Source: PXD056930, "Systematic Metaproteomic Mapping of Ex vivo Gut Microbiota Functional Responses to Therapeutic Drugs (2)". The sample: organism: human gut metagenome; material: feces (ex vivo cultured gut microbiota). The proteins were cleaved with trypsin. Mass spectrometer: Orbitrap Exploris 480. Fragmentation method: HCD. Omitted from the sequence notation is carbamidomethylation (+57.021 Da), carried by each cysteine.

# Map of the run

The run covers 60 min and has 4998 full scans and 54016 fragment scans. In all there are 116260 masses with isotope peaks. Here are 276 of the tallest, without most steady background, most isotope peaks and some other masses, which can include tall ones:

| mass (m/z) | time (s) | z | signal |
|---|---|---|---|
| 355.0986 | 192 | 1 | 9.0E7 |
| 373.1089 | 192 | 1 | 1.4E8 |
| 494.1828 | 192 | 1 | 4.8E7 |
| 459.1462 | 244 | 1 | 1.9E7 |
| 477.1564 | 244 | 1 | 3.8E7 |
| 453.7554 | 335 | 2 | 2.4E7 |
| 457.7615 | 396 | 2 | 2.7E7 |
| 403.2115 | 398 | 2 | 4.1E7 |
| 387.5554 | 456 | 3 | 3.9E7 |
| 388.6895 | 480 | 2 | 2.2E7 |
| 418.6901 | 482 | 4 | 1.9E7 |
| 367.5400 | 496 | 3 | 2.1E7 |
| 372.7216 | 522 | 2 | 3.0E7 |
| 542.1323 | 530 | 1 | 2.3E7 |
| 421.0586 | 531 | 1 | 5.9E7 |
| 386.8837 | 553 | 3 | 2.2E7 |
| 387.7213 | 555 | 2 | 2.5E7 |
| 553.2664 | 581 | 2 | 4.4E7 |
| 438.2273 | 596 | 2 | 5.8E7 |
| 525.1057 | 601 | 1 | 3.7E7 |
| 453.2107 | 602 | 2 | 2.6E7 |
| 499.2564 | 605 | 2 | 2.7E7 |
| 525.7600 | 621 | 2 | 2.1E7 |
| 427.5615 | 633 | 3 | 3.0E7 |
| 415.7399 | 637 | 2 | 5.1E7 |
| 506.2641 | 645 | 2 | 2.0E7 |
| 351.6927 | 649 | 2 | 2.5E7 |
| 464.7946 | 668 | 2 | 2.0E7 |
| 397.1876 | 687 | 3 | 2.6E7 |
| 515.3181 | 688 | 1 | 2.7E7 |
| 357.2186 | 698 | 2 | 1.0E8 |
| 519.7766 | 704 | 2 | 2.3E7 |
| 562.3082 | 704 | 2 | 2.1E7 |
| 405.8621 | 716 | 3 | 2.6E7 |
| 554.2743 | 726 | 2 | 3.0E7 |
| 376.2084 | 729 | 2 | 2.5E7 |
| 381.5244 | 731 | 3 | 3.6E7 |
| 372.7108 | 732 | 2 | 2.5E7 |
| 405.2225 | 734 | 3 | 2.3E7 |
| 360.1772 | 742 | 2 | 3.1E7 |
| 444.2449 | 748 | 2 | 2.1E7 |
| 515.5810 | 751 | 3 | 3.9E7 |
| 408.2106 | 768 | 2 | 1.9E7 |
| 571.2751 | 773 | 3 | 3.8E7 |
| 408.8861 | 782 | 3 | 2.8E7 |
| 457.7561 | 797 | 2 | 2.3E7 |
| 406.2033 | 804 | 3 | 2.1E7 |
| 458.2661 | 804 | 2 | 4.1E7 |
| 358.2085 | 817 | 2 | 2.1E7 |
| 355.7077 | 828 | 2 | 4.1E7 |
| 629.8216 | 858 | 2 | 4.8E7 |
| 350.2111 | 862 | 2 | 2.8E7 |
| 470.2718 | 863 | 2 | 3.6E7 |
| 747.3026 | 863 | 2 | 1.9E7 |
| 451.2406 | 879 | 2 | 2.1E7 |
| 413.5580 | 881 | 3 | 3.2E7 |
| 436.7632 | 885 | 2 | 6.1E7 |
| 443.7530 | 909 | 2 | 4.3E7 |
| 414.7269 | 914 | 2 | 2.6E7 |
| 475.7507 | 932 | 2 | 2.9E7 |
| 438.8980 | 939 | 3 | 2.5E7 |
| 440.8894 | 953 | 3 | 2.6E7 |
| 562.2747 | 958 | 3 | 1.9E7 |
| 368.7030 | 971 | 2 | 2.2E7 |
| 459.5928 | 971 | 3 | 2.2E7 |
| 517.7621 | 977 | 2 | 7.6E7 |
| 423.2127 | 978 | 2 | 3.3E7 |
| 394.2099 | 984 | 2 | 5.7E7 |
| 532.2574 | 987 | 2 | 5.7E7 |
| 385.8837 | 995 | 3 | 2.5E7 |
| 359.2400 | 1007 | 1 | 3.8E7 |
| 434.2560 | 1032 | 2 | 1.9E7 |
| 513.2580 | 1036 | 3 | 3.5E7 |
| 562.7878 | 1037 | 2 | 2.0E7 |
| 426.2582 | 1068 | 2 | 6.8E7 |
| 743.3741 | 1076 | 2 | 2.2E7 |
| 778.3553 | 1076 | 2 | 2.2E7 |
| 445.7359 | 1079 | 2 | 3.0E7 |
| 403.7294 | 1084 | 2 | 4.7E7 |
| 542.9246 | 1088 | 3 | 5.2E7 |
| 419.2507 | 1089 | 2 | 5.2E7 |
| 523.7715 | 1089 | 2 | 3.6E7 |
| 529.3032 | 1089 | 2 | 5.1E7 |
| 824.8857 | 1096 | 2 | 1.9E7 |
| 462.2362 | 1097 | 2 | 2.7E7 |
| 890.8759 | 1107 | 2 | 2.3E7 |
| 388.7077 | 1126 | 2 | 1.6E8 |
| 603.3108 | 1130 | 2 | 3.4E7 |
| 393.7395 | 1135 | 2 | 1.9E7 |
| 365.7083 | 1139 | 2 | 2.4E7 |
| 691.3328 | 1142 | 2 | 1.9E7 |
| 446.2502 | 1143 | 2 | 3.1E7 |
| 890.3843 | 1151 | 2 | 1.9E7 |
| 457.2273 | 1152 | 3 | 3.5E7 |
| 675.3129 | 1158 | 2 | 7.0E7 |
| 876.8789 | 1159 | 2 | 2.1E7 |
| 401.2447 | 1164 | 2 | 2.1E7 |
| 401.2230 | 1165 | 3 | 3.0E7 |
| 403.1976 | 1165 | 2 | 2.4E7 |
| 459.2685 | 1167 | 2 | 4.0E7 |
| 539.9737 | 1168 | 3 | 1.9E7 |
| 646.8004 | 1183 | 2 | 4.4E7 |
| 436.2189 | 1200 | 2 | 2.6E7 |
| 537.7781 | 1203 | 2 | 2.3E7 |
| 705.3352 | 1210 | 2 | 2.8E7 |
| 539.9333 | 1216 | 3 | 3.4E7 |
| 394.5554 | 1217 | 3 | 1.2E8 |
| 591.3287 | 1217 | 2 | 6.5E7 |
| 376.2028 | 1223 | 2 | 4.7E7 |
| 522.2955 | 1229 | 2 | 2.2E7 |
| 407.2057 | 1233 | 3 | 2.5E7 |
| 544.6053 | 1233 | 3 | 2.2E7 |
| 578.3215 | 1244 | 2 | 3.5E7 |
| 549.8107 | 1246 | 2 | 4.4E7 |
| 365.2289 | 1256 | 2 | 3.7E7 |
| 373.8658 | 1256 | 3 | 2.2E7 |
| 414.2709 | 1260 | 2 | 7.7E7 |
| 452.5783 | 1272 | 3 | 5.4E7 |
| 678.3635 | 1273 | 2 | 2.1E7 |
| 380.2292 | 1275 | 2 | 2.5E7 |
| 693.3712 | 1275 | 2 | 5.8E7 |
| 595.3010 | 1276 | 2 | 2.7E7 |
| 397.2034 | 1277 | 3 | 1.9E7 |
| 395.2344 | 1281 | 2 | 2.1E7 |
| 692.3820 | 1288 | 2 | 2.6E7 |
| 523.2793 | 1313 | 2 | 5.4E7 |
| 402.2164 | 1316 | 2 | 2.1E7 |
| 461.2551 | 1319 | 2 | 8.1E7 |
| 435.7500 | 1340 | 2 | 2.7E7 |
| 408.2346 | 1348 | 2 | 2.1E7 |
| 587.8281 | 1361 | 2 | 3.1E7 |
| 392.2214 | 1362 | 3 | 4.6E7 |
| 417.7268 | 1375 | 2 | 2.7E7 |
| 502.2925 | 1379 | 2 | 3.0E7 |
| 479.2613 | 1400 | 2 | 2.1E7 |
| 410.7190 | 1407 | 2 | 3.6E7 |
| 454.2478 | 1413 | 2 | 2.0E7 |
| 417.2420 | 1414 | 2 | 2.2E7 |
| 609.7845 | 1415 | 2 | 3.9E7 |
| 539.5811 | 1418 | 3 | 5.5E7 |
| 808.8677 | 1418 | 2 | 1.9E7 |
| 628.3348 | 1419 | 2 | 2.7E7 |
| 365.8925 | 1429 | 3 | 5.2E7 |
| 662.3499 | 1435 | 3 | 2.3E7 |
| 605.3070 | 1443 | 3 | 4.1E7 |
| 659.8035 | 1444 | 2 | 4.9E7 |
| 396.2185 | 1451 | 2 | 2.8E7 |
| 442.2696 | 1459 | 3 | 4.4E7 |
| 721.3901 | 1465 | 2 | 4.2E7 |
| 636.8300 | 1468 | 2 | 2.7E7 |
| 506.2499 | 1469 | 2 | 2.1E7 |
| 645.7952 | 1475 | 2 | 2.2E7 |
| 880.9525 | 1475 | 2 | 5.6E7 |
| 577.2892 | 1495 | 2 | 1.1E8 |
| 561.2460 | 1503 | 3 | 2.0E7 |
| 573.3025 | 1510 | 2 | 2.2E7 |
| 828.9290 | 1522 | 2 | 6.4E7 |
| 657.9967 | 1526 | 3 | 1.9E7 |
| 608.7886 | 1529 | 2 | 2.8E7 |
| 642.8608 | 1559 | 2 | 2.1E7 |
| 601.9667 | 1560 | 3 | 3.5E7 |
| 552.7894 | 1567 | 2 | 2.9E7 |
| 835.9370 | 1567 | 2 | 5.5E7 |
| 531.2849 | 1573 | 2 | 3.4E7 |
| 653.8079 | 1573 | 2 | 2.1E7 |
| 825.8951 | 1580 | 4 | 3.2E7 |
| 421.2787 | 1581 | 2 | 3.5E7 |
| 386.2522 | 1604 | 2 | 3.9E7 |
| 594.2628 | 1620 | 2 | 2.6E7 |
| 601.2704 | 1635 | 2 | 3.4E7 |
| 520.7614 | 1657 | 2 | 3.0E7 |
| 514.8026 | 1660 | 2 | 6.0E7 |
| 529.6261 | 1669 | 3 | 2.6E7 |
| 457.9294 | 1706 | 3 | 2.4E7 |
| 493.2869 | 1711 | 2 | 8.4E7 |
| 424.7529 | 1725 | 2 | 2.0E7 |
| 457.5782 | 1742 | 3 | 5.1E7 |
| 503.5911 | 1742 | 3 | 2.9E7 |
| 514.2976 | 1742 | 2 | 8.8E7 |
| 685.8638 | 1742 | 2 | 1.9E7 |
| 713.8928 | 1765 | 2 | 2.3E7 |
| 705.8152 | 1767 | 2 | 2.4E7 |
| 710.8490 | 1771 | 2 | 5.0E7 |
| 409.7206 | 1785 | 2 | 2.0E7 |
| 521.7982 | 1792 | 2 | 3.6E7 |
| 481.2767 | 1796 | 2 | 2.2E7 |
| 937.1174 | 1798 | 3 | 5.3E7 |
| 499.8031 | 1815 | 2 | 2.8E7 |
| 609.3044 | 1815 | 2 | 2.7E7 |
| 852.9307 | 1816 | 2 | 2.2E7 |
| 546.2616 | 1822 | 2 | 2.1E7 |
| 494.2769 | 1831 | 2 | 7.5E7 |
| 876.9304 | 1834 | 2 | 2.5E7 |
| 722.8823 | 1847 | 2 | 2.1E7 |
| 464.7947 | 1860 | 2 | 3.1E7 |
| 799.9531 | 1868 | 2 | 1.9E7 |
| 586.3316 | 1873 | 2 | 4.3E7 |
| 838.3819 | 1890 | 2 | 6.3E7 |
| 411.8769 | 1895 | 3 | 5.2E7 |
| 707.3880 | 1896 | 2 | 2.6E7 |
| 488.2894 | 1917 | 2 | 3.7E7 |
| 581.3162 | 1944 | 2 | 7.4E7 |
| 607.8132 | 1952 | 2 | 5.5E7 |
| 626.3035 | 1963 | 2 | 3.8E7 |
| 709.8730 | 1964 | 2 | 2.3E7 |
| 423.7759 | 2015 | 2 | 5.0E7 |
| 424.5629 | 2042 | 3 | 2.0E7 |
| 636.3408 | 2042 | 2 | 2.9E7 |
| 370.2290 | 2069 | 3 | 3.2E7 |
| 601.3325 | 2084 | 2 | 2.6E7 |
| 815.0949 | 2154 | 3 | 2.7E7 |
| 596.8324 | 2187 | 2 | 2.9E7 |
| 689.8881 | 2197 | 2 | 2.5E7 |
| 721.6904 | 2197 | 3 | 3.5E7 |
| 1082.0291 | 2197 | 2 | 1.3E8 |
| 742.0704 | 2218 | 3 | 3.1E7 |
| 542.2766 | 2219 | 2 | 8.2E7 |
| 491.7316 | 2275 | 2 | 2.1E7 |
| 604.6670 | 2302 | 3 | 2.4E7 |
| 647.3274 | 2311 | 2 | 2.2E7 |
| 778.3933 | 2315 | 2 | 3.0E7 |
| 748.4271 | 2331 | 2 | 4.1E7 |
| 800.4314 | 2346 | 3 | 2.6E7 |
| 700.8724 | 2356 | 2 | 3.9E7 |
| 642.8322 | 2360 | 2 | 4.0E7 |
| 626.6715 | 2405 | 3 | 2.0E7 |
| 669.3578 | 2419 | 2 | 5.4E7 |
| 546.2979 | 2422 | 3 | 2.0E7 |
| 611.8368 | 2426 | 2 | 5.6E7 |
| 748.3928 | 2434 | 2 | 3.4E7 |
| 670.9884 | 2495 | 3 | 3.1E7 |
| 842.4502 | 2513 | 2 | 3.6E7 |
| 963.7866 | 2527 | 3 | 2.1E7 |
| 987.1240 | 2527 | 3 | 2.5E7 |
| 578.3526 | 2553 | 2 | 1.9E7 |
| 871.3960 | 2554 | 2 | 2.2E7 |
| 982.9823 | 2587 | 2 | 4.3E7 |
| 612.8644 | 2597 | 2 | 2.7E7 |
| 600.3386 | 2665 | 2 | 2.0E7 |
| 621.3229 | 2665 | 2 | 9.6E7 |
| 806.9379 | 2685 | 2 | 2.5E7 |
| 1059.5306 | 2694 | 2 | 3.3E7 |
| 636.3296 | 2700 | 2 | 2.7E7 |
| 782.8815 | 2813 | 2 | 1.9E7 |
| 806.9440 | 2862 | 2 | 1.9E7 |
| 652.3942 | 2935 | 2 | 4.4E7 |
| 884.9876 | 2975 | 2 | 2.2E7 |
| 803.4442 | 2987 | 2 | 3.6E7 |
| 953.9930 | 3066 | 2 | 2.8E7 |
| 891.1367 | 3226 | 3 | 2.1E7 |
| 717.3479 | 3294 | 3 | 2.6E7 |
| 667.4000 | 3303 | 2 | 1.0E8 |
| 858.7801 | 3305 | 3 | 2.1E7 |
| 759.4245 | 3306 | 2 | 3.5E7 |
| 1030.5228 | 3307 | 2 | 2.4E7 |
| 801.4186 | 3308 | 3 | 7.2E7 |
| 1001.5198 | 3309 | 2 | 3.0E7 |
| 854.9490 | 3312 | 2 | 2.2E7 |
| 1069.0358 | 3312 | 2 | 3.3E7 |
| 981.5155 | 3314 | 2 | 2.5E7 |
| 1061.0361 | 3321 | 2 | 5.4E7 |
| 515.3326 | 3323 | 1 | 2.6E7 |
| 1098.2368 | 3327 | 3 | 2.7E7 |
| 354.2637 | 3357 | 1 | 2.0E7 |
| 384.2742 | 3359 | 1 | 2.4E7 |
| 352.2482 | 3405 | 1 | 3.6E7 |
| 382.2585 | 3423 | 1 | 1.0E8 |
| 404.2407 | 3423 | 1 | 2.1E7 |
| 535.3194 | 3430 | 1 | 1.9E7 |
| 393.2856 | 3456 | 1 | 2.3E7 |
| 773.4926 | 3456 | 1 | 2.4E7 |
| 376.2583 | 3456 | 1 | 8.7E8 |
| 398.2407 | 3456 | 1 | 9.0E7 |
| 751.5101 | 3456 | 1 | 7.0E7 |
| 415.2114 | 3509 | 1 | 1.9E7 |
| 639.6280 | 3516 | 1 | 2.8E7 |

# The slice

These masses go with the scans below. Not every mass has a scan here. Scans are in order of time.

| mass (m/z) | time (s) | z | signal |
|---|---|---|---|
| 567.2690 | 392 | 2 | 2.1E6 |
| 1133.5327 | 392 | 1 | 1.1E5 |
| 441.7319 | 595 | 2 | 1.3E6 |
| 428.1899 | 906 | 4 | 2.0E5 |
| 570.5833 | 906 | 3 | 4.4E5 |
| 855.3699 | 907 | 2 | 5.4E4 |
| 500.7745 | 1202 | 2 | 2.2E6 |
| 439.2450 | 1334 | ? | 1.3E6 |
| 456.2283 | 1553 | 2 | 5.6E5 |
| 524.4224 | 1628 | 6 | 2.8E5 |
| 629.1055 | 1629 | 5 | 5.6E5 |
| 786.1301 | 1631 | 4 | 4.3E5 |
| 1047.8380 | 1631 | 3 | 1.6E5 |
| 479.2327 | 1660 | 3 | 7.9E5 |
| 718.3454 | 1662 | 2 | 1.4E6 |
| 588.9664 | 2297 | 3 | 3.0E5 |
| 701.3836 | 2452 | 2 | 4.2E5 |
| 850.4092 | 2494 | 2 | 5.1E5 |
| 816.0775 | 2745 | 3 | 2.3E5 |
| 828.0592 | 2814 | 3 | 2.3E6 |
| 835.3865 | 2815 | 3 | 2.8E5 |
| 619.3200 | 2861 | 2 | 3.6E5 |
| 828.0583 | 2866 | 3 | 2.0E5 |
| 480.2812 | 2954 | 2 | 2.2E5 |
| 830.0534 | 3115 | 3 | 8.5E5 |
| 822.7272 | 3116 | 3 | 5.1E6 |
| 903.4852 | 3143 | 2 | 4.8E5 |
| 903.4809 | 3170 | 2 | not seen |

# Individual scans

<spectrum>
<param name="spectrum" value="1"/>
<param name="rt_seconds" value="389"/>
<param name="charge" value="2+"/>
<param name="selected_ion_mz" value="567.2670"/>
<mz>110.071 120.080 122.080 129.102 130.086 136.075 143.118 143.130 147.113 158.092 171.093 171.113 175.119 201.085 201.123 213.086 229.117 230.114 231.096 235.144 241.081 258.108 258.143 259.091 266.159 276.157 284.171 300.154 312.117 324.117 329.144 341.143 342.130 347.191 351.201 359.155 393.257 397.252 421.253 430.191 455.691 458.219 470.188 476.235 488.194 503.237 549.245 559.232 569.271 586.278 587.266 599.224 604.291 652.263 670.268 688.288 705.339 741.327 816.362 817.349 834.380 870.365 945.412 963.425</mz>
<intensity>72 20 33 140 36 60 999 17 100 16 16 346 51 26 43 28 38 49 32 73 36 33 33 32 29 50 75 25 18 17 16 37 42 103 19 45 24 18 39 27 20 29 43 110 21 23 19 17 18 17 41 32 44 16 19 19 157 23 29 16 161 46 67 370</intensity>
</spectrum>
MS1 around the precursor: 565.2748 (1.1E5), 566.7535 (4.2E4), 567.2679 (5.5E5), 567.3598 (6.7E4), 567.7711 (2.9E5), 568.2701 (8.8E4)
Suggested sequence: AVEETQEAEK - secure
Peak assignments:
ion	m/z
y1-H2O	129.102
y1-NH3	130.086
a2	143.118
y1	147.113
b2	171.113
internal EA	201.085
internal VE-CO	201.123
internal ET-H2O	213.086
internal VE	229.117
internal TQ	230.114
internal ET	231.096
internal EE-H2O	241.081
internal QE	258.108
y2-H2O	258.143
internal EE	259.091
y2	276.157
b3	300.154
internal QEA	329.144
internal ETQ-H2O	341.143
y3	347.191
internal ETQ	359.155
internal TQEA	430.191
y4-H2O	458.219
y4	476.235
internal EETQ	488.194
y5-H2O	586.278
y5-NH3	587.266
y5	604.291
y6	705.339
y7-H2O	816.362
y7-NH3	817.349
y7	834.380
y8-H2O	945.412
y8	963.425

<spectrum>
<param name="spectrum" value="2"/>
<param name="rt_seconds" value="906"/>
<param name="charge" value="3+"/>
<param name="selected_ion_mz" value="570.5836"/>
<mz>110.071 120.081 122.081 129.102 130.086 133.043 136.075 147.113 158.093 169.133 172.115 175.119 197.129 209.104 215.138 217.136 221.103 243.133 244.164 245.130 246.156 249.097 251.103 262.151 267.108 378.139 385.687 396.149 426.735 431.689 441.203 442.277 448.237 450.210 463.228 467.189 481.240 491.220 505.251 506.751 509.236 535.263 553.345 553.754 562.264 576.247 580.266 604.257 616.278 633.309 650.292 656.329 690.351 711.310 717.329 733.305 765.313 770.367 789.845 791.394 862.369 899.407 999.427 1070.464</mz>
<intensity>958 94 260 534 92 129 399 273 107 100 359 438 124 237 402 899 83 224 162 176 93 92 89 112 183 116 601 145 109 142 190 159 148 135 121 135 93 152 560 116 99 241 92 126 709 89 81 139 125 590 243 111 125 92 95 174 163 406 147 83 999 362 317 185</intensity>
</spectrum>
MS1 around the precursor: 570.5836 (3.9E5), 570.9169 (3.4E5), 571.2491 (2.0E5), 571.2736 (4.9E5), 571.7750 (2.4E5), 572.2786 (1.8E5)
Suggested sequence: MLEEHAHPDDSAMAR - secure
Peak assignments:
ion	m/z
imm. H	110.071
y1-NH3	158.093
y1	175.119
a2	217.136
b2	245.130
y2	246.156
internal EEH-H2O	378.139
internal EEH	396.149
y8 2+	431.689
y4	448.237
internal EEHA	467.189
y9-H2O 2+	491.220
internal LEEH	509.236
y5	535.263
y11 2+	604.257
y6	650.292
b6	711.310
y13 2+	733.305
y7	765.313
y14 2+	789.845
y8	862.369
y9	999.427
y10	1070.464

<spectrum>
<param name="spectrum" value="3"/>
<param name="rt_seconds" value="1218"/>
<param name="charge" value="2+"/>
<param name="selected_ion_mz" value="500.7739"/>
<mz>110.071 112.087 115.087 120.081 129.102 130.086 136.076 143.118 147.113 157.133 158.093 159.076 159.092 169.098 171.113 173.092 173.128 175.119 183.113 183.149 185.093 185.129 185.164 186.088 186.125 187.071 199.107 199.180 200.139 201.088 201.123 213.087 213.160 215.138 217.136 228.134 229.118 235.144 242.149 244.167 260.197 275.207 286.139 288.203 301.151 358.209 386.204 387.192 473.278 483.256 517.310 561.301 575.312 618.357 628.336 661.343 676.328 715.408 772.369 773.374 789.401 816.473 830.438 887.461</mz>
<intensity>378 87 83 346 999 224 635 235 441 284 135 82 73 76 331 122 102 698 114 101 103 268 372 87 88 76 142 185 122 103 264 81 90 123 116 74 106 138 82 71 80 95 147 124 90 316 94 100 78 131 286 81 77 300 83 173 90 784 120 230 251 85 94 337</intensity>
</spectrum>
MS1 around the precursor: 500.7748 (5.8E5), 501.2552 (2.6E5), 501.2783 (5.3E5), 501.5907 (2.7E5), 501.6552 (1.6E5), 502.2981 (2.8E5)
Suggested sequence: IGDPTGALTR - secure
Peak assignments:
ion	m/z
imm. R-NH3	112.087
a2	143.118
y1-NH3	158.093
b2	171.113
y1	175.119
internal GAL	242.149
b3	286.139
y7 2+	358.209
y5	517.310
y6	618.357
y7	715.408
y8	830.438
y9	887.461

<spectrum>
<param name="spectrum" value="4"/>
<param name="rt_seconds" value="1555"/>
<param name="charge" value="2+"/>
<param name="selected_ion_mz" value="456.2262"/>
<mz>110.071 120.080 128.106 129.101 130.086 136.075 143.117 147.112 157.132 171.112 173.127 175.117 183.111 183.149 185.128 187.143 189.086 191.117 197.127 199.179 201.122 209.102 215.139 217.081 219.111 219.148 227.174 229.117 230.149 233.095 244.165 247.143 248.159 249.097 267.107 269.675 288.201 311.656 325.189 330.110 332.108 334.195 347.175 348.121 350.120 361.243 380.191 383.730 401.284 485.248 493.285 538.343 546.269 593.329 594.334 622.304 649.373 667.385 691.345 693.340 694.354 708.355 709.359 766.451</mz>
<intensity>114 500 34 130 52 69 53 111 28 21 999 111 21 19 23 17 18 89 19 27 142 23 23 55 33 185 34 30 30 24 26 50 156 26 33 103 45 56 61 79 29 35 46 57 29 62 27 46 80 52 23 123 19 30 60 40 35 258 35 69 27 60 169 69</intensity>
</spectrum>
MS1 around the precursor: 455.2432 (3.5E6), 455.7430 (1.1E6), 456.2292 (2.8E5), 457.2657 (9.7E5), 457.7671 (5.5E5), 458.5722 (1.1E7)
Suggested sequence: not identified

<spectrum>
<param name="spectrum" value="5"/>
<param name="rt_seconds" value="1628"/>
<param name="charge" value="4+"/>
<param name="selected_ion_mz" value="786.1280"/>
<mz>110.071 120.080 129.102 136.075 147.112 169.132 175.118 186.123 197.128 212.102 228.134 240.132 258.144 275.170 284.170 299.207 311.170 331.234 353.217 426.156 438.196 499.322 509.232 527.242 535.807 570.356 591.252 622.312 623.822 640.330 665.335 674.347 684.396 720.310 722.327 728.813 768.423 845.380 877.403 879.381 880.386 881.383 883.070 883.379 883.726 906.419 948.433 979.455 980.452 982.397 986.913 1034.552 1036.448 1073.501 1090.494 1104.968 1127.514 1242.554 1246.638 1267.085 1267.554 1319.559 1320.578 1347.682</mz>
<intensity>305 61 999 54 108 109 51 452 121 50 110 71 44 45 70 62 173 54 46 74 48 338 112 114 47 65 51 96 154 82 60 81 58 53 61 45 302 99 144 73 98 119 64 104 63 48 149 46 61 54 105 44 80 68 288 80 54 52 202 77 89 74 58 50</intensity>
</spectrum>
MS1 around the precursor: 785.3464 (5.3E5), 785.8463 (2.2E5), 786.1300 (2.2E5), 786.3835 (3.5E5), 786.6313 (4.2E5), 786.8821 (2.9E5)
Suggested sequence: LGKPVNPNLHVGICGEHGGDPSSVEFCHK - probable
Peak assignments:
ion	m/z
imm. H	110.071
imm. F	120.080
y1-H2O	129.102
y1	147.112
y2	284.170
b3	299.207
internal PVN	311.170
b10 2+	535.807
y5	720.310
y13 2+	728.813
y26 3+	948.433
y18 2+	986.913
y19 2+	1036.448
y9	1090.494
y20 2+	1104.968
y12	1319.559

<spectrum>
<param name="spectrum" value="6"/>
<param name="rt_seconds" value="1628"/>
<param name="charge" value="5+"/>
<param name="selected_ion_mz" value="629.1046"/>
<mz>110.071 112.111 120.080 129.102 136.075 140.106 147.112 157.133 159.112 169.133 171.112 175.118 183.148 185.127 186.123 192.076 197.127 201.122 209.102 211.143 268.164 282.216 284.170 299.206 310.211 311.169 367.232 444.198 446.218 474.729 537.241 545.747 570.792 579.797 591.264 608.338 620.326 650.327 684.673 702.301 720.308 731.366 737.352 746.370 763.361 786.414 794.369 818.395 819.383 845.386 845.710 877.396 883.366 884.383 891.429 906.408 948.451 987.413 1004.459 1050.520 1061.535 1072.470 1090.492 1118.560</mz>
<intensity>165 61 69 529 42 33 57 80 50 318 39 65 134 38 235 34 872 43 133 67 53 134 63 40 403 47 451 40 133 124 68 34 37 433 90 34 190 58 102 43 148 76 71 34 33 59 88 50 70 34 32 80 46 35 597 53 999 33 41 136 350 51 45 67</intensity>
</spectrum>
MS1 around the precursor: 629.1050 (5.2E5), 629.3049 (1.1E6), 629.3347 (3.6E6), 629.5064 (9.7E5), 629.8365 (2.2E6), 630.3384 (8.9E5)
Same neutral mass as scan 5, in a different charge state and at about the same time. The peaks in common include that scan's b3, y1, y2, y5 and y9.
Suggested sequence: LGKPVNPNLHVGICGEHGGDPSSVEFCHK - probable
Peak assignments:
ion	m/z
imm. H	110.071
imm. F	120.080
y1-H2O	129.102
y1	147.112
b2	171.112
y2	284.170
b3	299.206
internal PVN	311.169
y3	444.198
y9-NH3 2+	537.241
y9 2+	545.747
y4	591.264
b20 3+	684.673
y5-H2O	702.301
y5	720.308
y6	819.383
y7	906.408
y9-H2O	1072.470
y9	1090.492
b22 2+	1118.560

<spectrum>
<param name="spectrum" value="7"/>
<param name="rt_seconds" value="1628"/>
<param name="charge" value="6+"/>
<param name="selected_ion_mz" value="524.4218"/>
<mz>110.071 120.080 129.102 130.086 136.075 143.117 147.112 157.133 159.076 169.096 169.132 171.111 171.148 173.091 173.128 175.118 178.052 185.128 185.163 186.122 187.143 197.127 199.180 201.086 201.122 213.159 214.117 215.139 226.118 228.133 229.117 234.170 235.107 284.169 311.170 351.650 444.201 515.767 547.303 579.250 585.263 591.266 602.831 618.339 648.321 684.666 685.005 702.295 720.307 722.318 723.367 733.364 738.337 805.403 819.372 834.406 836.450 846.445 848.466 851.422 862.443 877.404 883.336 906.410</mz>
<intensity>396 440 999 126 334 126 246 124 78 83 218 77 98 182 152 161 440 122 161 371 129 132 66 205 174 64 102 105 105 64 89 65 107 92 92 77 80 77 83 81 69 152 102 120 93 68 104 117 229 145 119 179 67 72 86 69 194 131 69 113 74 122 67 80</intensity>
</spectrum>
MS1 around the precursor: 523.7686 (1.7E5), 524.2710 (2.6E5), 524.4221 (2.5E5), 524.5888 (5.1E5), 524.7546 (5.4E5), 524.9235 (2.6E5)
The same neutral mass as scan 6, at another charge and at about the same time. The peaks in common include that scan's b20 3+, y1, y2, y3, y4, y5, y6 and y7.
Suggested sequence: LGKPVNPNLHVGICGEHGGDPSSVEFCHK - probable
Peak assignments:
ion	m/z
imm. H	110.071
imm. F	120.080
y1-H2O	129.102
y1-NH3	130.086
a2	143.117
y1	147.112
b2	171.111
y2	284.169
internal PVN	311.170
y5-H2O 2+	351.650
y3	444.201
y4	591.266
b20 3+	684.666
b20 3+ iso1	685.005
y5-H2O	702.295
y5	720.307
y6	819.372
y7	906.410

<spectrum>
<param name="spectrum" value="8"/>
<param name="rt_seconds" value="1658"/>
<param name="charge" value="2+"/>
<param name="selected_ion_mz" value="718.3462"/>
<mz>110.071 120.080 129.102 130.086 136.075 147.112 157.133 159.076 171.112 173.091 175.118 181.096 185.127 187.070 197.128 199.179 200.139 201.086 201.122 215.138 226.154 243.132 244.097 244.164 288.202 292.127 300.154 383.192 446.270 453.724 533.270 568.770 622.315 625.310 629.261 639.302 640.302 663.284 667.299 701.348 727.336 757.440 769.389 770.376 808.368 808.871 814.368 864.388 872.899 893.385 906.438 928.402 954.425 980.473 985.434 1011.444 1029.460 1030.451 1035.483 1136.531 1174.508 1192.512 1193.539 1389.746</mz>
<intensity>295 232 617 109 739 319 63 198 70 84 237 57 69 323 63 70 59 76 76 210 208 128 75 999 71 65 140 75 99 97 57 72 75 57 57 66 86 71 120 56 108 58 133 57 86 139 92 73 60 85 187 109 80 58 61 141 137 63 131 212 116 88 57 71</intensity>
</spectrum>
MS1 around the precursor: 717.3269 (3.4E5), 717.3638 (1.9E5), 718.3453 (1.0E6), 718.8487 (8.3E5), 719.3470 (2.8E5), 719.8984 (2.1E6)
Suggested sequence: DALTEHFNTYPK - secure
Peak assignments:
ion	m/z
imm. H	110.071
imm. F	120.080
y1-H2O	129.102
y1-NH3	130.086
imm. Y	136.075
y1	147.112
internal AL-CO	157.133
a2	159.076
internal AL	185.127
b2	187.070
internal LT-H2O	197.128
internal LT	215.138
y2-H2O	226.154
y2	244.164
b3	300.154
b4-H2O	383.192
y7 2+	453.724
y9 2+	568.770
y5	622.315
y10 2+	625.310
a6	639.302
b6	667.299
y6	769.389
b7	814.368
y7	906.438
b8	928.402
b9-H2O	1011.444
b9	1029.460
y8	1035.483
y9	1136.531
b10-H2O	1174.508
b10	1192.512

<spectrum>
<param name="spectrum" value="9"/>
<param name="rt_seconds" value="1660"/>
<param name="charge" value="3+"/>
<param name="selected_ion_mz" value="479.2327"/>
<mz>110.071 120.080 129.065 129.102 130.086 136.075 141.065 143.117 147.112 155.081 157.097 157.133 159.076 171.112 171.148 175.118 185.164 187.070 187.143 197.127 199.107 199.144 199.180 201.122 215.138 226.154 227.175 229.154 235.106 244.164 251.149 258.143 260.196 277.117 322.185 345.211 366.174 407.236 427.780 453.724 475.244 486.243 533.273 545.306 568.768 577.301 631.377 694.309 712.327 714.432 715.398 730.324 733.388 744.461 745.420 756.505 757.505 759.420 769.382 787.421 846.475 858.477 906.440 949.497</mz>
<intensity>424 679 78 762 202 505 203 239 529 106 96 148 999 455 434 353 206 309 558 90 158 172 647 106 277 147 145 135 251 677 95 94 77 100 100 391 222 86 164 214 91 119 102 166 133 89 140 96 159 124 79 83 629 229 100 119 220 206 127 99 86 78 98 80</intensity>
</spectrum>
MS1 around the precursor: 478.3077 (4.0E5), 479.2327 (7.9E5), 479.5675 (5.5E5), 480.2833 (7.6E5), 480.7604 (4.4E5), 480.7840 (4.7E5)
The same neutral mass as scan 8, in a different charge state and at about the same time. The peaks in common include that scan's b2, y1, y2, y6, y7, y7 2+ and y9 2+.
Suggested sequence: DALTEHFNTYPK - secure
Peak assignments:
ion	m/z
imm. H	110.071
imm. F	120.080
y1-H2O	129.102
y1-NH3	130.086
imm. Y	136.075
y1	147.112
a2	159.076
b2	187.070
y2-H2O	226.154
y2	244.164
y7 2+	453.724
y9 2+	568.768
y6	769.382
y7	906.440

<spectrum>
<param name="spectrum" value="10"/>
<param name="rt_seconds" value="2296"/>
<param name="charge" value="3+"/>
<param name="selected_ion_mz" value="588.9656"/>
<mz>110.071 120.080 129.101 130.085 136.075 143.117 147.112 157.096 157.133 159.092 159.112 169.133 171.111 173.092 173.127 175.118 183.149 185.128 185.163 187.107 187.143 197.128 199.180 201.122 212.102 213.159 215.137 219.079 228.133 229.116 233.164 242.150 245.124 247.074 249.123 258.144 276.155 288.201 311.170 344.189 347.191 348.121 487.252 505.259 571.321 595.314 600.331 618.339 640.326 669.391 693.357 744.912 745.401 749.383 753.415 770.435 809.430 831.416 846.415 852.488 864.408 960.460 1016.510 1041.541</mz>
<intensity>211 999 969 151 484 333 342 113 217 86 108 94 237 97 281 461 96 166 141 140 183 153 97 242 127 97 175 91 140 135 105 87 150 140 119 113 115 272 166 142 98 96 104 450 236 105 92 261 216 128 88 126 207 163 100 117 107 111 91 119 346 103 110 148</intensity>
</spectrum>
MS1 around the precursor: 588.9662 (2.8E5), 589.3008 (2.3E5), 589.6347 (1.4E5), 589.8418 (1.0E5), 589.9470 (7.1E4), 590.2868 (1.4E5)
Suggested sequence: GLKLEGATMDMLGTAEK - secure
Peak assignments:
ion	m/z
y1-H2O	129.101
y1-NH3	130.085
a2	143.117
y1	147.112
b2	171.111
y2-H2O	258.144
y2	276.155
y3	347.191
internal TMD	348.121
y5-H2O	487.252
y5	505.259
y6-H2O	600.331
y6	618.339
b7	669.391
y7	749.383
b8-NH3	753.415
b8	770.435
y8	864.408
b10	1016.510

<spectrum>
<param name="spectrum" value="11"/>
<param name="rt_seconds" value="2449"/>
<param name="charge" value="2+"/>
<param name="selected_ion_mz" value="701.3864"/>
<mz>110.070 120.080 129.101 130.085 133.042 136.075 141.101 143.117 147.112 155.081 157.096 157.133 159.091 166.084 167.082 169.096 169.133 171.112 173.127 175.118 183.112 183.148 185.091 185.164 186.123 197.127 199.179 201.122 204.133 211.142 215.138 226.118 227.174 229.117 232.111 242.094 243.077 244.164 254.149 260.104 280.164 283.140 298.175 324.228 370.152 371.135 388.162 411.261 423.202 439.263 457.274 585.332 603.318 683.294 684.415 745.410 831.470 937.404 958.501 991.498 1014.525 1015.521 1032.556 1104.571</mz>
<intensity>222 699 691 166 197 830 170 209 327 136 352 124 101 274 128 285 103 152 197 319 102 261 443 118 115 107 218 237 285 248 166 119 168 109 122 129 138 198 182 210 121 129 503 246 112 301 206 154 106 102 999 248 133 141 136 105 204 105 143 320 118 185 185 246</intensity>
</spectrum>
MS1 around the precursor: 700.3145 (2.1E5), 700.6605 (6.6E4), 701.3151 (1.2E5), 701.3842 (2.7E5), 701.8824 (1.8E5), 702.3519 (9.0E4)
Suggested sequence: SPILCFVGAPGVGK - probable
Peak assignments:
ion	m/z
imm. F	120.080
y1-H2O	129.101
y1-NH3	130.085
imm. C(cam)	133.042
y1	147.112
a2	157.096
b2-H2O	167.082
b2	185.091
y2-H2O	186.123
y2	204.133
internal GAP	226.118
internal PGV	254.149
b3-H2O	280.164
internal GAPG	283.140
b3	298.175
internal PIL	324.228
b4	411.261
y5	457.274
y7	585.332
y9	831.470
y10	991.498
y11	1104.571

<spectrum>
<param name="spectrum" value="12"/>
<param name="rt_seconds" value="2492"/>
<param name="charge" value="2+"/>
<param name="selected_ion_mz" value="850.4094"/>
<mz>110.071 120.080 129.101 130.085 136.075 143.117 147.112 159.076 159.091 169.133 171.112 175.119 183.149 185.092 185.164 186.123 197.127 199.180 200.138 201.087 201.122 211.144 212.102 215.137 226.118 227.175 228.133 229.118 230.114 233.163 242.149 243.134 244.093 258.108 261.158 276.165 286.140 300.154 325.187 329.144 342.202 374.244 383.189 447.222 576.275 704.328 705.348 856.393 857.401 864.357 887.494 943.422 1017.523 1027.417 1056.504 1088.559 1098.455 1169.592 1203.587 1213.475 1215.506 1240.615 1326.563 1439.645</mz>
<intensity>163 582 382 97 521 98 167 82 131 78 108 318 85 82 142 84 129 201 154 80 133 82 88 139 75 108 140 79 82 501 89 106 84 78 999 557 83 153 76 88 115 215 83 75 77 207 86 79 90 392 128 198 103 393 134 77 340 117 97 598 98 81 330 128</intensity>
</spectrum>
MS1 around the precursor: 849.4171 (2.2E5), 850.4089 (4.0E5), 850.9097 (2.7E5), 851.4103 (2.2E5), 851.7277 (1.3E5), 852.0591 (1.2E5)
Suggested sequence: LFIVDTFCGANADTR - secure
Peak assignments:
ion	m/z
imm. F	120.080
y1	175.119
a2	233.163
b2	261.158
y2	276.165
b3	374.244
y5	576.275
y7	704.328
y8	864.357
y12	1326.563
y13	1439.645

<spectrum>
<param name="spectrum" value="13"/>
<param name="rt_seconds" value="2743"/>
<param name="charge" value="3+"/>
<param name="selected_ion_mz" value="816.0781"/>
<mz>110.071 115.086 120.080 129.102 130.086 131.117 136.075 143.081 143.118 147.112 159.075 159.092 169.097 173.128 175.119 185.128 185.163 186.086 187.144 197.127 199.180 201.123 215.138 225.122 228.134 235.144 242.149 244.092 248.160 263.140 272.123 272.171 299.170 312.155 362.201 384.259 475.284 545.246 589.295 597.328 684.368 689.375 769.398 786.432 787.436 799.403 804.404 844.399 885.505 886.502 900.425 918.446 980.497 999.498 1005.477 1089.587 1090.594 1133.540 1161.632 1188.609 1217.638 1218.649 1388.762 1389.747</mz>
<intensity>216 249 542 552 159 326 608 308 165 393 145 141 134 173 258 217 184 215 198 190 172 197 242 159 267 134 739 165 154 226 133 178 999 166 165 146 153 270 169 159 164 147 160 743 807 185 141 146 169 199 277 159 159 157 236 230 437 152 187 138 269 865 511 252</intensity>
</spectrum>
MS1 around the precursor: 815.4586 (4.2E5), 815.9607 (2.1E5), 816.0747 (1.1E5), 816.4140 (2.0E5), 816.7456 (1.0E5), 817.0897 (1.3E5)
Suggested sequence: AAEELIFHSITTGASNDIEQATK - probable
Peak assignments:
ion	m/z
imm. H	110.071
a2	115.086
imm. F	120.080
y1-H2O	129.102
y1-NH3	130.086
b2	143.081
y1	147.112
y2	248.160
b3	272.123
y6	689.375
y7	804.404
y8	918.446
y9	1005.477
y11	1133.540

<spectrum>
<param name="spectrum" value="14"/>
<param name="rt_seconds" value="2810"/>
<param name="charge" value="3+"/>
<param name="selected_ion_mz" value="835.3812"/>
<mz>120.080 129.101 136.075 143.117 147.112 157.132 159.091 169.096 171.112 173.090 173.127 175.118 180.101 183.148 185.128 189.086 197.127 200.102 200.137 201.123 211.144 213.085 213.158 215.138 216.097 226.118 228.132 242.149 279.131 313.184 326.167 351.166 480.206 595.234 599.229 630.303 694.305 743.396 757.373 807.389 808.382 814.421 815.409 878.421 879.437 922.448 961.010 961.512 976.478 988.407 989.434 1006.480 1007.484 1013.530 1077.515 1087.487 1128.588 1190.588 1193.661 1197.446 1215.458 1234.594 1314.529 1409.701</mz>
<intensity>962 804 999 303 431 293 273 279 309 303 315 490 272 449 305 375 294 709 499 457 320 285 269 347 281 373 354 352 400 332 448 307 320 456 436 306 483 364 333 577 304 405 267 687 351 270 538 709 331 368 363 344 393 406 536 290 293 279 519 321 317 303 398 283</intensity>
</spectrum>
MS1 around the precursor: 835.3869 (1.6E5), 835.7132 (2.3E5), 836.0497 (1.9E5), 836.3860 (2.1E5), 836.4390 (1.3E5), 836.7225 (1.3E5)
Suggested sequence: TSDNAGDGTTTATVLAQAIVDEGM(+15.99)K + a sodium ion in place of a proton (+21.982 Da) (site open) - probable
Peak assignments:
ion	m/z
y1-H2O	129.101
y1	147.112
b2	189.086
internal LAQ	313.184
y3	351.166
y4	480.206
y5	595.234
y6-CH4SO	630.303
y6	694.305
y7	807.389
y8-CH4SO	814.421
y8	878.421
y9	1006.480
y9 iso1	1007.484
y10	1077.515
y11	1190.588
b13-H2O	1197.446
b13	1215.458
b14	1314.529

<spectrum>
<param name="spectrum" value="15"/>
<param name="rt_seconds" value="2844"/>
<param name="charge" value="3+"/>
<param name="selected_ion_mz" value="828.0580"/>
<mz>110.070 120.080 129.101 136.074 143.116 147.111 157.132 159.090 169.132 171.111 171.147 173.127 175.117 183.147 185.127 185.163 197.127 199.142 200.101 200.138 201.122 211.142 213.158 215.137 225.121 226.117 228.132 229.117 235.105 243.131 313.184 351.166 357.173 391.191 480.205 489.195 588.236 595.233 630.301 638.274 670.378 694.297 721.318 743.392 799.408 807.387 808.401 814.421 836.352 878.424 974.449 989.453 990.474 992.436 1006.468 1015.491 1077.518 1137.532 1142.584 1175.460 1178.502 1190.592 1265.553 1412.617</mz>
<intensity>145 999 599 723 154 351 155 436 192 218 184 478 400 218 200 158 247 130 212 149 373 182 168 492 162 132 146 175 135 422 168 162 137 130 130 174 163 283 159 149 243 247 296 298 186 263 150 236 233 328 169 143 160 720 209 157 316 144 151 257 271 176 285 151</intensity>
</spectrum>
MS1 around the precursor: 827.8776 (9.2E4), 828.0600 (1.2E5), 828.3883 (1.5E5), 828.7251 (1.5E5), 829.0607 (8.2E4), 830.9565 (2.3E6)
Compared with scan 14, this peptide measures about 21.97 Da lighter. The peaks in common include that scan's y4, y5, y6, y7, y8, y9, y10 and y11.
Suggested sequence: TSDNAGDGTTTATVLAQAIVDEGM(+15.99)K - probable
Peak assignments:
ion	m/z
y1-H2O	129.101
y1	147.111
y3	351.166
y4	480.205
b5	489.195
y5	595.233
y6-CH4SO	630.301
y6	694.297
y7	807.387
y8-CH4SO	814.421
y8	878.424
y9-NH3	989.453
y9	1006.468
y10	1077.518
b13-H2O	1175.460
y11	1190.592

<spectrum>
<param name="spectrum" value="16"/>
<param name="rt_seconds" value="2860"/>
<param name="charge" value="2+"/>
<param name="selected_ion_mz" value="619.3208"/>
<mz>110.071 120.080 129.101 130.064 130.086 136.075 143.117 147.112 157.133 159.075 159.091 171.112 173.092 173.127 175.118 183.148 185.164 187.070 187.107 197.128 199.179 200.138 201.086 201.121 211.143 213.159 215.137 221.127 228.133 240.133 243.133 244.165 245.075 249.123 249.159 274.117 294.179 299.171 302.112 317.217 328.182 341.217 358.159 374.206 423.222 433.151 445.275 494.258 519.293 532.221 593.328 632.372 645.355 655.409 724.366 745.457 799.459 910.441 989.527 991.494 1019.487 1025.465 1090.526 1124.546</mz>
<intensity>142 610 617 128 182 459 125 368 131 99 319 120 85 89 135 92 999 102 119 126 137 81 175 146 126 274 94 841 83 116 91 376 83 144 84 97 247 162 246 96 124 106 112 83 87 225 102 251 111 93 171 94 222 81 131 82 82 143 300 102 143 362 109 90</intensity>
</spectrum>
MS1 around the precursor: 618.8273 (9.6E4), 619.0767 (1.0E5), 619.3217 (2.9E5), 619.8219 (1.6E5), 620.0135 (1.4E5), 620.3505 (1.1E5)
Suggested sequence: IVDWMVAEFK - secure
Peak assignments:
ion	m/z
imm. F	120.080
y1-H2O	129.101
y1-NH3	130.086
y1	147.112
imm. W	159.091
a2	185.164
b2	213.159
y2	294.179
b3	328.182
y3	423.222
internal DWM	433.151
y4	494.258
internal VDWM	532.221
y5	593.328
y6	724.366
y7	910.441
y8	1025.465
y9	1124.546

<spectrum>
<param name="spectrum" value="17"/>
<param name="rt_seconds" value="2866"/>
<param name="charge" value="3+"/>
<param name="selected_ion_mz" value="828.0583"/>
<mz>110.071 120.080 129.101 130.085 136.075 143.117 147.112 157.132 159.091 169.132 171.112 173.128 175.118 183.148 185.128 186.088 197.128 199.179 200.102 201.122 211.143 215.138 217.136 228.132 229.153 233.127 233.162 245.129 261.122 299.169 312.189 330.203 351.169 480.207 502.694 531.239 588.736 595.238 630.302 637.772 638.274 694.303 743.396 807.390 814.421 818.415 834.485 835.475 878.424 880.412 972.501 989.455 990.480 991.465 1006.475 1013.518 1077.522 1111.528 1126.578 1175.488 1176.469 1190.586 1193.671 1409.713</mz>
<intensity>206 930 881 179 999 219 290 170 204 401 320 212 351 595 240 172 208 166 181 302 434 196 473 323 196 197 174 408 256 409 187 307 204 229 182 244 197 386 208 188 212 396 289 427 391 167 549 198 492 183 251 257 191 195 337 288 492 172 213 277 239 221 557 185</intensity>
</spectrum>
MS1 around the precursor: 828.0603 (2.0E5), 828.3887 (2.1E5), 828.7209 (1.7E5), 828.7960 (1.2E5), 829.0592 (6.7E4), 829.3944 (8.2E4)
The same precursor as scan 15 and at about the same time. Shared peaks include scan 15's y4, y5, y6, y7, y8, y9, y10 and y11.
Suggested sequence: TSDNAGDGTTTATVLAQAIVDEGM(+15.99)K - probable
Peak assignments:
ion	m/z
y1-H2O	129.101
y1-NH3	130.085
y1	147.112
y3	351.169
y4	480.207
y5-CH4SO	531.239
y5	595.238
y6-CH4SO	630.302
y6	694.303
y7	807.390
y8-CH4SO	814.421
y8	878.424
y9-NH3	989.455
y9	1006.475
y10-CH4SO	1013.518
y10	1077.522
b13-H2O	1175.488
b13-NH3	1176.469
y11	1190.586

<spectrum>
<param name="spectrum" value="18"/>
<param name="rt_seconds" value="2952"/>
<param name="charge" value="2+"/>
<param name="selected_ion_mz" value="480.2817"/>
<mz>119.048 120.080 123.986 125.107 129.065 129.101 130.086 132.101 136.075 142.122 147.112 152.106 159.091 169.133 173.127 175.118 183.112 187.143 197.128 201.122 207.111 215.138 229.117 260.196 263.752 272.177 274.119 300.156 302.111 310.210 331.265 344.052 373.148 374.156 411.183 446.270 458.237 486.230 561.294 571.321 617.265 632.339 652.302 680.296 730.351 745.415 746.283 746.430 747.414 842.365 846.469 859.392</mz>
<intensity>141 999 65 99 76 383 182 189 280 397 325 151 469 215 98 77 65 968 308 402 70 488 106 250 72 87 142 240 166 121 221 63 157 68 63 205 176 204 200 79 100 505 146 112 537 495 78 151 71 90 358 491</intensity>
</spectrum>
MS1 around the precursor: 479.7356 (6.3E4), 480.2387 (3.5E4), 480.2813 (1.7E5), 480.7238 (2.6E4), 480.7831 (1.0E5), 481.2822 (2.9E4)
Suggested sequence: LTLADWLK - secure
Peak assignments:
ion	m/z
y1-H2O	129.101
y1-NH3	130.086
y1	147.112
imm. W	159.091
a2	187.143
b2-H2O	197.128
b2	215.138
y2	260.196
internal LAD	300.156
b3-H2O	310.210
internal ADW	373.148
y3	446.270
internal LADW	486.230
y4	561.294
y5	632.339
y6	745.415
y7	846.469

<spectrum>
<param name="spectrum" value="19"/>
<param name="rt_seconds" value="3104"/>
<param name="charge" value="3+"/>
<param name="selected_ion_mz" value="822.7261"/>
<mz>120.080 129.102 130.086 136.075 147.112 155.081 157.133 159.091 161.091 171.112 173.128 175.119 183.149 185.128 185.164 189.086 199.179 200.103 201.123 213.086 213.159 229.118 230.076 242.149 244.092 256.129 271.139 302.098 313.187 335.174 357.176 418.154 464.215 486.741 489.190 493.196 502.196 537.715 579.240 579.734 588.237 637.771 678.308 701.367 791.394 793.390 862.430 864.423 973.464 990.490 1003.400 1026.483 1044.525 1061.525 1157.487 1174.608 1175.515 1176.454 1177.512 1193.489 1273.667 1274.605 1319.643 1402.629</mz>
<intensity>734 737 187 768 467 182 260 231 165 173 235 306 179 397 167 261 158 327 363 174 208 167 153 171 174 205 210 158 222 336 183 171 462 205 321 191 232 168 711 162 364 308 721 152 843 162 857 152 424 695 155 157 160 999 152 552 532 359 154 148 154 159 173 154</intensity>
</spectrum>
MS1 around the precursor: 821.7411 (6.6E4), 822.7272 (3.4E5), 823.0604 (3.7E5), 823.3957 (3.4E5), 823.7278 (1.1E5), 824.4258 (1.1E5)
Against scan 15, the neutral mass is about 16.00 Da lighter. Shared peaks include that scan's b5 and y1. Shifted by that mass: scan 15's y3 to 335.174, y4 to 464.215, y5 to 579.240, y6 to 678.308, y7 to 791.394.
Suggested sequence: TSDNAGDGTTTATVLAQAIVDEGMK - secure
Peak assignments:
ion	m/z
y1-H2O	129.102
y1-NH3	130.086
y1	147.112
internal LA-CO	157.133
a2	161.091
internal TV-CO	173.128
internal LA	185.128
internal VL-CO	185.164
b2	189.086
internal AQ	200.103
internal TV	201.123
internal VL	213.159
internal DN	230.076
internal AGD	244.092
internal AQA	271.139
internal DEG	302.098
internal LAQ	313.187
y3	335.174
b4	418.154
y4	464.215
y9-H2O 2+	486.741
b5	489.190
y5	579.240
y6	678.308
y7	791.394
y8	862.430
y9-NH3	973.464
y9	990.490
b11-H2O	1003.400
y10	1061.525
y11	1174.608
b13-NH3	1176.454
b13	1193.489
y12	1273.667

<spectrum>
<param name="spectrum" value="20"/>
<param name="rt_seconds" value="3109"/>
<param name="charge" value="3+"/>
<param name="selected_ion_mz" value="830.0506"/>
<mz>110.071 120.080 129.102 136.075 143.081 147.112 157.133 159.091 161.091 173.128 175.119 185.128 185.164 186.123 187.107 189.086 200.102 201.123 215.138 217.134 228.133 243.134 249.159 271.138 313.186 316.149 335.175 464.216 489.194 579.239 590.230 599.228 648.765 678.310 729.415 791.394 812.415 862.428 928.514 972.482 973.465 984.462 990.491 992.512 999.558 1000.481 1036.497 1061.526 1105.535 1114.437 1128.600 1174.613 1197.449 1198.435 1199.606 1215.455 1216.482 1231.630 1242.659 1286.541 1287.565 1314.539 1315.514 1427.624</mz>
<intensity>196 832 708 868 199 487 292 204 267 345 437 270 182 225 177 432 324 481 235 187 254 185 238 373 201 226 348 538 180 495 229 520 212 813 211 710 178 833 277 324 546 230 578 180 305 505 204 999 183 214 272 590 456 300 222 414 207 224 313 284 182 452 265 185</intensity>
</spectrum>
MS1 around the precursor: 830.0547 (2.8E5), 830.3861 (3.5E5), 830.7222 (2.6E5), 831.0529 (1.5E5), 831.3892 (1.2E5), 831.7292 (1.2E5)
Compared with scan 14, the neutral mass is about 15.99 Da lighter. Shared peaks include that scan's b2, b14 and y1. Moved by the same mass: that scan's y3 to 335.175, y4 to 464.216, y5 to 579.239, y6 to 678.310, y7 to 791.394.
Suggested sequence: TSDNAGDGTTTATVLAQAIVDEGMK, carrying a sodium ion in place of a proton (+21.982 Da) at an undetermined site - probable
Peak assignments:
ion	m/z
y1-H2O	129.102
y1	147.112
internal LA-CO	157.133
a2	161.091
internal TV-CO	173.128
internal LA	185.128
b2	189.086
internal AQ	200.102
internal TV	201.123
internal AQA	271.138
internal LAQ	313.186
y3	335.175
y4	464.216
b5	489.194
y5	579.239
y6	678.310
y7	791.394
y8	862.428
y9-H2O	972.482
y9-NH3	973.465
y9	990.491
y20 2+	1000.481
y10	1061.526
y11	1174.613
b13-H2O	1197.449
b13-NH3	1198.435
a14	1286.541
b14	1314.539
b15	1427.624

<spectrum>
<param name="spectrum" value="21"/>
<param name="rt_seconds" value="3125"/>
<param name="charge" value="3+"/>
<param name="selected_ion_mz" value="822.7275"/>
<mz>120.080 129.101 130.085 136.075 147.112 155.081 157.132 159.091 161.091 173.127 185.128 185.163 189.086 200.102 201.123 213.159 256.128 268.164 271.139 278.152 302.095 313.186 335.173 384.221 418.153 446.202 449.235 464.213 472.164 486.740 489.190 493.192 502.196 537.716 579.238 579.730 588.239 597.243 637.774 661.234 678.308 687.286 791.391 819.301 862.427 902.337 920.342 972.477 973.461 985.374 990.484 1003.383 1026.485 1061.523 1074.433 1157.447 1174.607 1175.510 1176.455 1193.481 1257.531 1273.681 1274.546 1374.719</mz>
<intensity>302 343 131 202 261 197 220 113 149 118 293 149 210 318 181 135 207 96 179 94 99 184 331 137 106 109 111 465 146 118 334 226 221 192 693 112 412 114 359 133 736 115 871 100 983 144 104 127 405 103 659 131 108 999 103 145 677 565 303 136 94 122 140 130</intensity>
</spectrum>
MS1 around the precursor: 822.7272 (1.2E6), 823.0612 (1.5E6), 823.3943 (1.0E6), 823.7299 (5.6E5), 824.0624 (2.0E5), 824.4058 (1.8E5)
Same precursor as scan 19 and at about the same time. The peaks in common include that scan's y5, y6, y7, y8, y9, y10, y11 and y12.
Suggested sequence: TSDNAGDGTTTATVLAQAIVDEGMK - secure
Peak assignments:
ion	m/z
y1-H2O	129.101
y1-NH3	130.085
y1	147.112
internal LA-CO	157.132
a2	161.091
internal TV-CO	173.127
internal LA	185.128
internal VL-CO	185.163
b2	189.086
internal AQ	200.102
internal TV	201.123
internal VL	213.159
internal AQA	271.139
y2	278.152
internal DEG	302.095
internal LAQ	313.186
y3	335.173
internal LAQA	384.221
b4	418.153
y4-H2O	446.202
y4	464.213
b5-NH3	472.164
y9-H2O 2+	486.740
b5	489.190
y5	579.238
b7	661.234
y6	678.308
y7	791.391
b9	819.301
y8	862.427
b10-H2O	902.337
y9-H2O	972.477
y9-NH3	973.461
y9	990.484
b11-H2O	1003.383
y10	1061.523
b12-H2O	1074.433
y11	1174.607
b13-NH3	1176.455
b13	1193.481
y12	1273.681
b14-H2O	1274.546
y13	1374.719

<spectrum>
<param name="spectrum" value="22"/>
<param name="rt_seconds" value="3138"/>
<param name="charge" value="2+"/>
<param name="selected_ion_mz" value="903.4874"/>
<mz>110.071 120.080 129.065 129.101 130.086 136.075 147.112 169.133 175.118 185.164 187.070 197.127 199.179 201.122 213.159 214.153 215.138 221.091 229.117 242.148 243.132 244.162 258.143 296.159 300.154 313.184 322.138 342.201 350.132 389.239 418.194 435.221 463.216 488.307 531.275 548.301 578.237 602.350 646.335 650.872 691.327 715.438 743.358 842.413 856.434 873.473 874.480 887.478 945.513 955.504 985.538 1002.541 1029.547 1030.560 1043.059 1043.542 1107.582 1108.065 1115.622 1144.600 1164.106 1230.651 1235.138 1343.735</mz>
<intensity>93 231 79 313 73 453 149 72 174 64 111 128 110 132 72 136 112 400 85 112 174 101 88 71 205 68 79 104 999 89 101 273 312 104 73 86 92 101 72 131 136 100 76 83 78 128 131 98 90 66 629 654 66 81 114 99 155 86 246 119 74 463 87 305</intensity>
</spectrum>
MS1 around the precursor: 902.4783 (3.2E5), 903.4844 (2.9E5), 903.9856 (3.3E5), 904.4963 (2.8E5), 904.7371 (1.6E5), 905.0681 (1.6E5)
Suggested sequence: YGEIIDIGTELNVLEK - probable
Peak assignments:
ion	m/z
y1-H2O	129.101
y1-NH3	130.086
imm. Y	136.075
y1	147.112
internal VL-CO	185.164
internal GE	187.070
internal ID-CO	201.122
internal VL	213.159
internal EI-CO	215.138
b2	221.091
internal ID	229.117
internal EI	243.132
y2-H2O	258.143
internal GEI	300.154
a3	322.138
internal IID	342.201
b3	350.132
y3	389.239
a4	435.221
b4	463.216
y4	488.307
y5	602.350
b6	691.327
y6	715.438
y8	945.513
y9	1002.541
y10	1115.622
y11	1230.651
y12	1343.735

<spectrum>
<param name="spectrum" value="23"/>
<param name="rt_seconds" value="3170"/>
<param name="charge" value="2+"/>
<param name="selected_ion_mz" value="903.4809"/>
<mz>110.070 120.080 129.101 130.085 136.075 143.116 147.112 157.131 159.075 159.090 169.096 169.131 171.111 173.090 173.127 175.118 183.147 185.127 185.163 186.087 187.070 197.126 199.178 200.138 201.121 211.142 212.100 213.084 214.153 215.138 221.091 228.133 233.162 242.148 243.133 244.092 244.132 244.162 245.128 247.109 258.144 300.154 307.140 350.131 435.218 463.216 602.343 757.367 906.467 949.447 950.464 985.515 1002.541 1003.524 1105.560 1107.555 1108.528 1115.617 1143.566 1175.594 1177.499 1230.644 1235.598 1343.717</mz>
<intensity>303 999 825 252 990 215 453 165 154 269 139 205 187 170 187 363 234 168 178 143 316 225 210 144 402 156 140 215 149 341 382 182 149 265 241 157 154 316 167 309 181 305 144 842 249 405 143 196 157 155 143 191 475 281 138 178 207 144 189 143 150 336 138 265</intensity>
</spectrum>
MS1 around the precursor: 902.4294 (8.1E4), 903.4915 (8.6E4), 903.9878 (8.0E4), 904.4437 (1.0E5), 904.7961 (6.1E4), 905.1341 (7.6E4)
The same precursor as scan 22. The peaks in common include that scan's b3, b4, y1, y5, y9, y10, y11 and y12.
Suggested sequence: YGEIIDIGTELNVLEK - secure
Peak assignments:
ion	m/z
y1-H2O	129.101
y1-NH3	130.085
imm. Y	136.075
y1	147.112
b2	221.091
y2-H2O	258.144
internal GEI	300.154
b3	350.131
a4	435.218
b4	463.216
y5	602.343
y9-NH3	985.515
y9	1002.541
y10	1115.617
y11	1230.644
y12	1343.717

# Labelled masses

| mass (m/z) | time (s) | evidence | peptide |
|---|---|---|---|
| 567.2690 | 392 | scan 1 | AVEETQEAEK |
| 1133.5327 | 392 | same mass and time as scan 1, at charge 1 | AVEETQEAEK |
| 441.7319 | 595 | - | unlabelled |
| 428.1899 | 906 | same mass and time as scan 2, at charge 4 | MLEEHAHPDDSAMAR |
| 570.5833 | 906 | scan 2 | MLEEHAHPDDSAMAR |
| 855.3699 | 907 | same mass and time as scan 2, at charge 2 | MLEEHAHPDDSAMAR |
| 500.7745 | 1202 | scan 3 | IGDPTGALTR |
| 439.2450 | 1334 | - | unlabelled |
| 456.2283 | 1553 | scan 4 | unlabelled |
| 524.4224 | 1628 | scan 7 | LGKPVNPNLHVGICGEHGGDPSSVEFCHK |
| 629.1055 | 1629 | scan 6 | LGKPVNPNLHVGICGEHGGDPSSVEFCHK |
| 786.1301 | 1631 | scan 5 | LGKPVNPNLHVGICGEHGGDPSSVEFCHK |
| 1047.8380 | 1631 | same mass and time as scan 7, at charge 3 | LGKPVNPNLHVGICGEHGGDPSSVEFCHK |
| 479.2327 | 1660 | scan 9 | DALTEHFNTYPK |
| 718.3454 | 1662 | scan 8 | DALTEHFNTYPK |
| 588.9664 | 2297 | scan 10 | GLKLEGATMDMLGTAEK |
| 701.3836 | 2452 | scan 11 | SPILCFVGAPGVGK |
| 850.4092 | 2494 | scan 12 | LFIVDTFCGANADTR |
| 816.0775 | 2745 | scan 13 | AAEELIFHSITTGASNDIEQATK |
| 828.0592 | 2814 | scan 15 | TSDNAGDGTTTATVLAQAIVDEGM(+15.99)K |
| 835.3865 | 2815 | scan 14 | TSDNAGDGTTTATVLAQAIVDEGM(+15.99)K + a sodium ion in place of a proton (+21.982 Da) (site open) |
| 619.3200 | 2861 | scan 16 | IVDWMVAEFK |
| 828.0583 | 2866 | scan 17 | TSDNAGDGTTTATVLAQAIVDEGM(+15.99)K |
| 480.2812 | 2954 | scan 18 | LTLADWLK |
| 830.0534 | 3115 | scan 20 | TSDNAGDGTTTATVLAQAIVDEGMK with a sodium ion in place of a proton (+21.982 Da); the site is not settled |
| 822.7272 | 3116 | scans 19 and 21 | TSDNAGDGTTTATVLAQAIVDEGMK |
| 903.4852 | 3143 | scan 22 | YGEIIDIGTELNVLEK |
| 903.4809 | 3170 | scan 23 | YGEIIDIGTELNVLEK |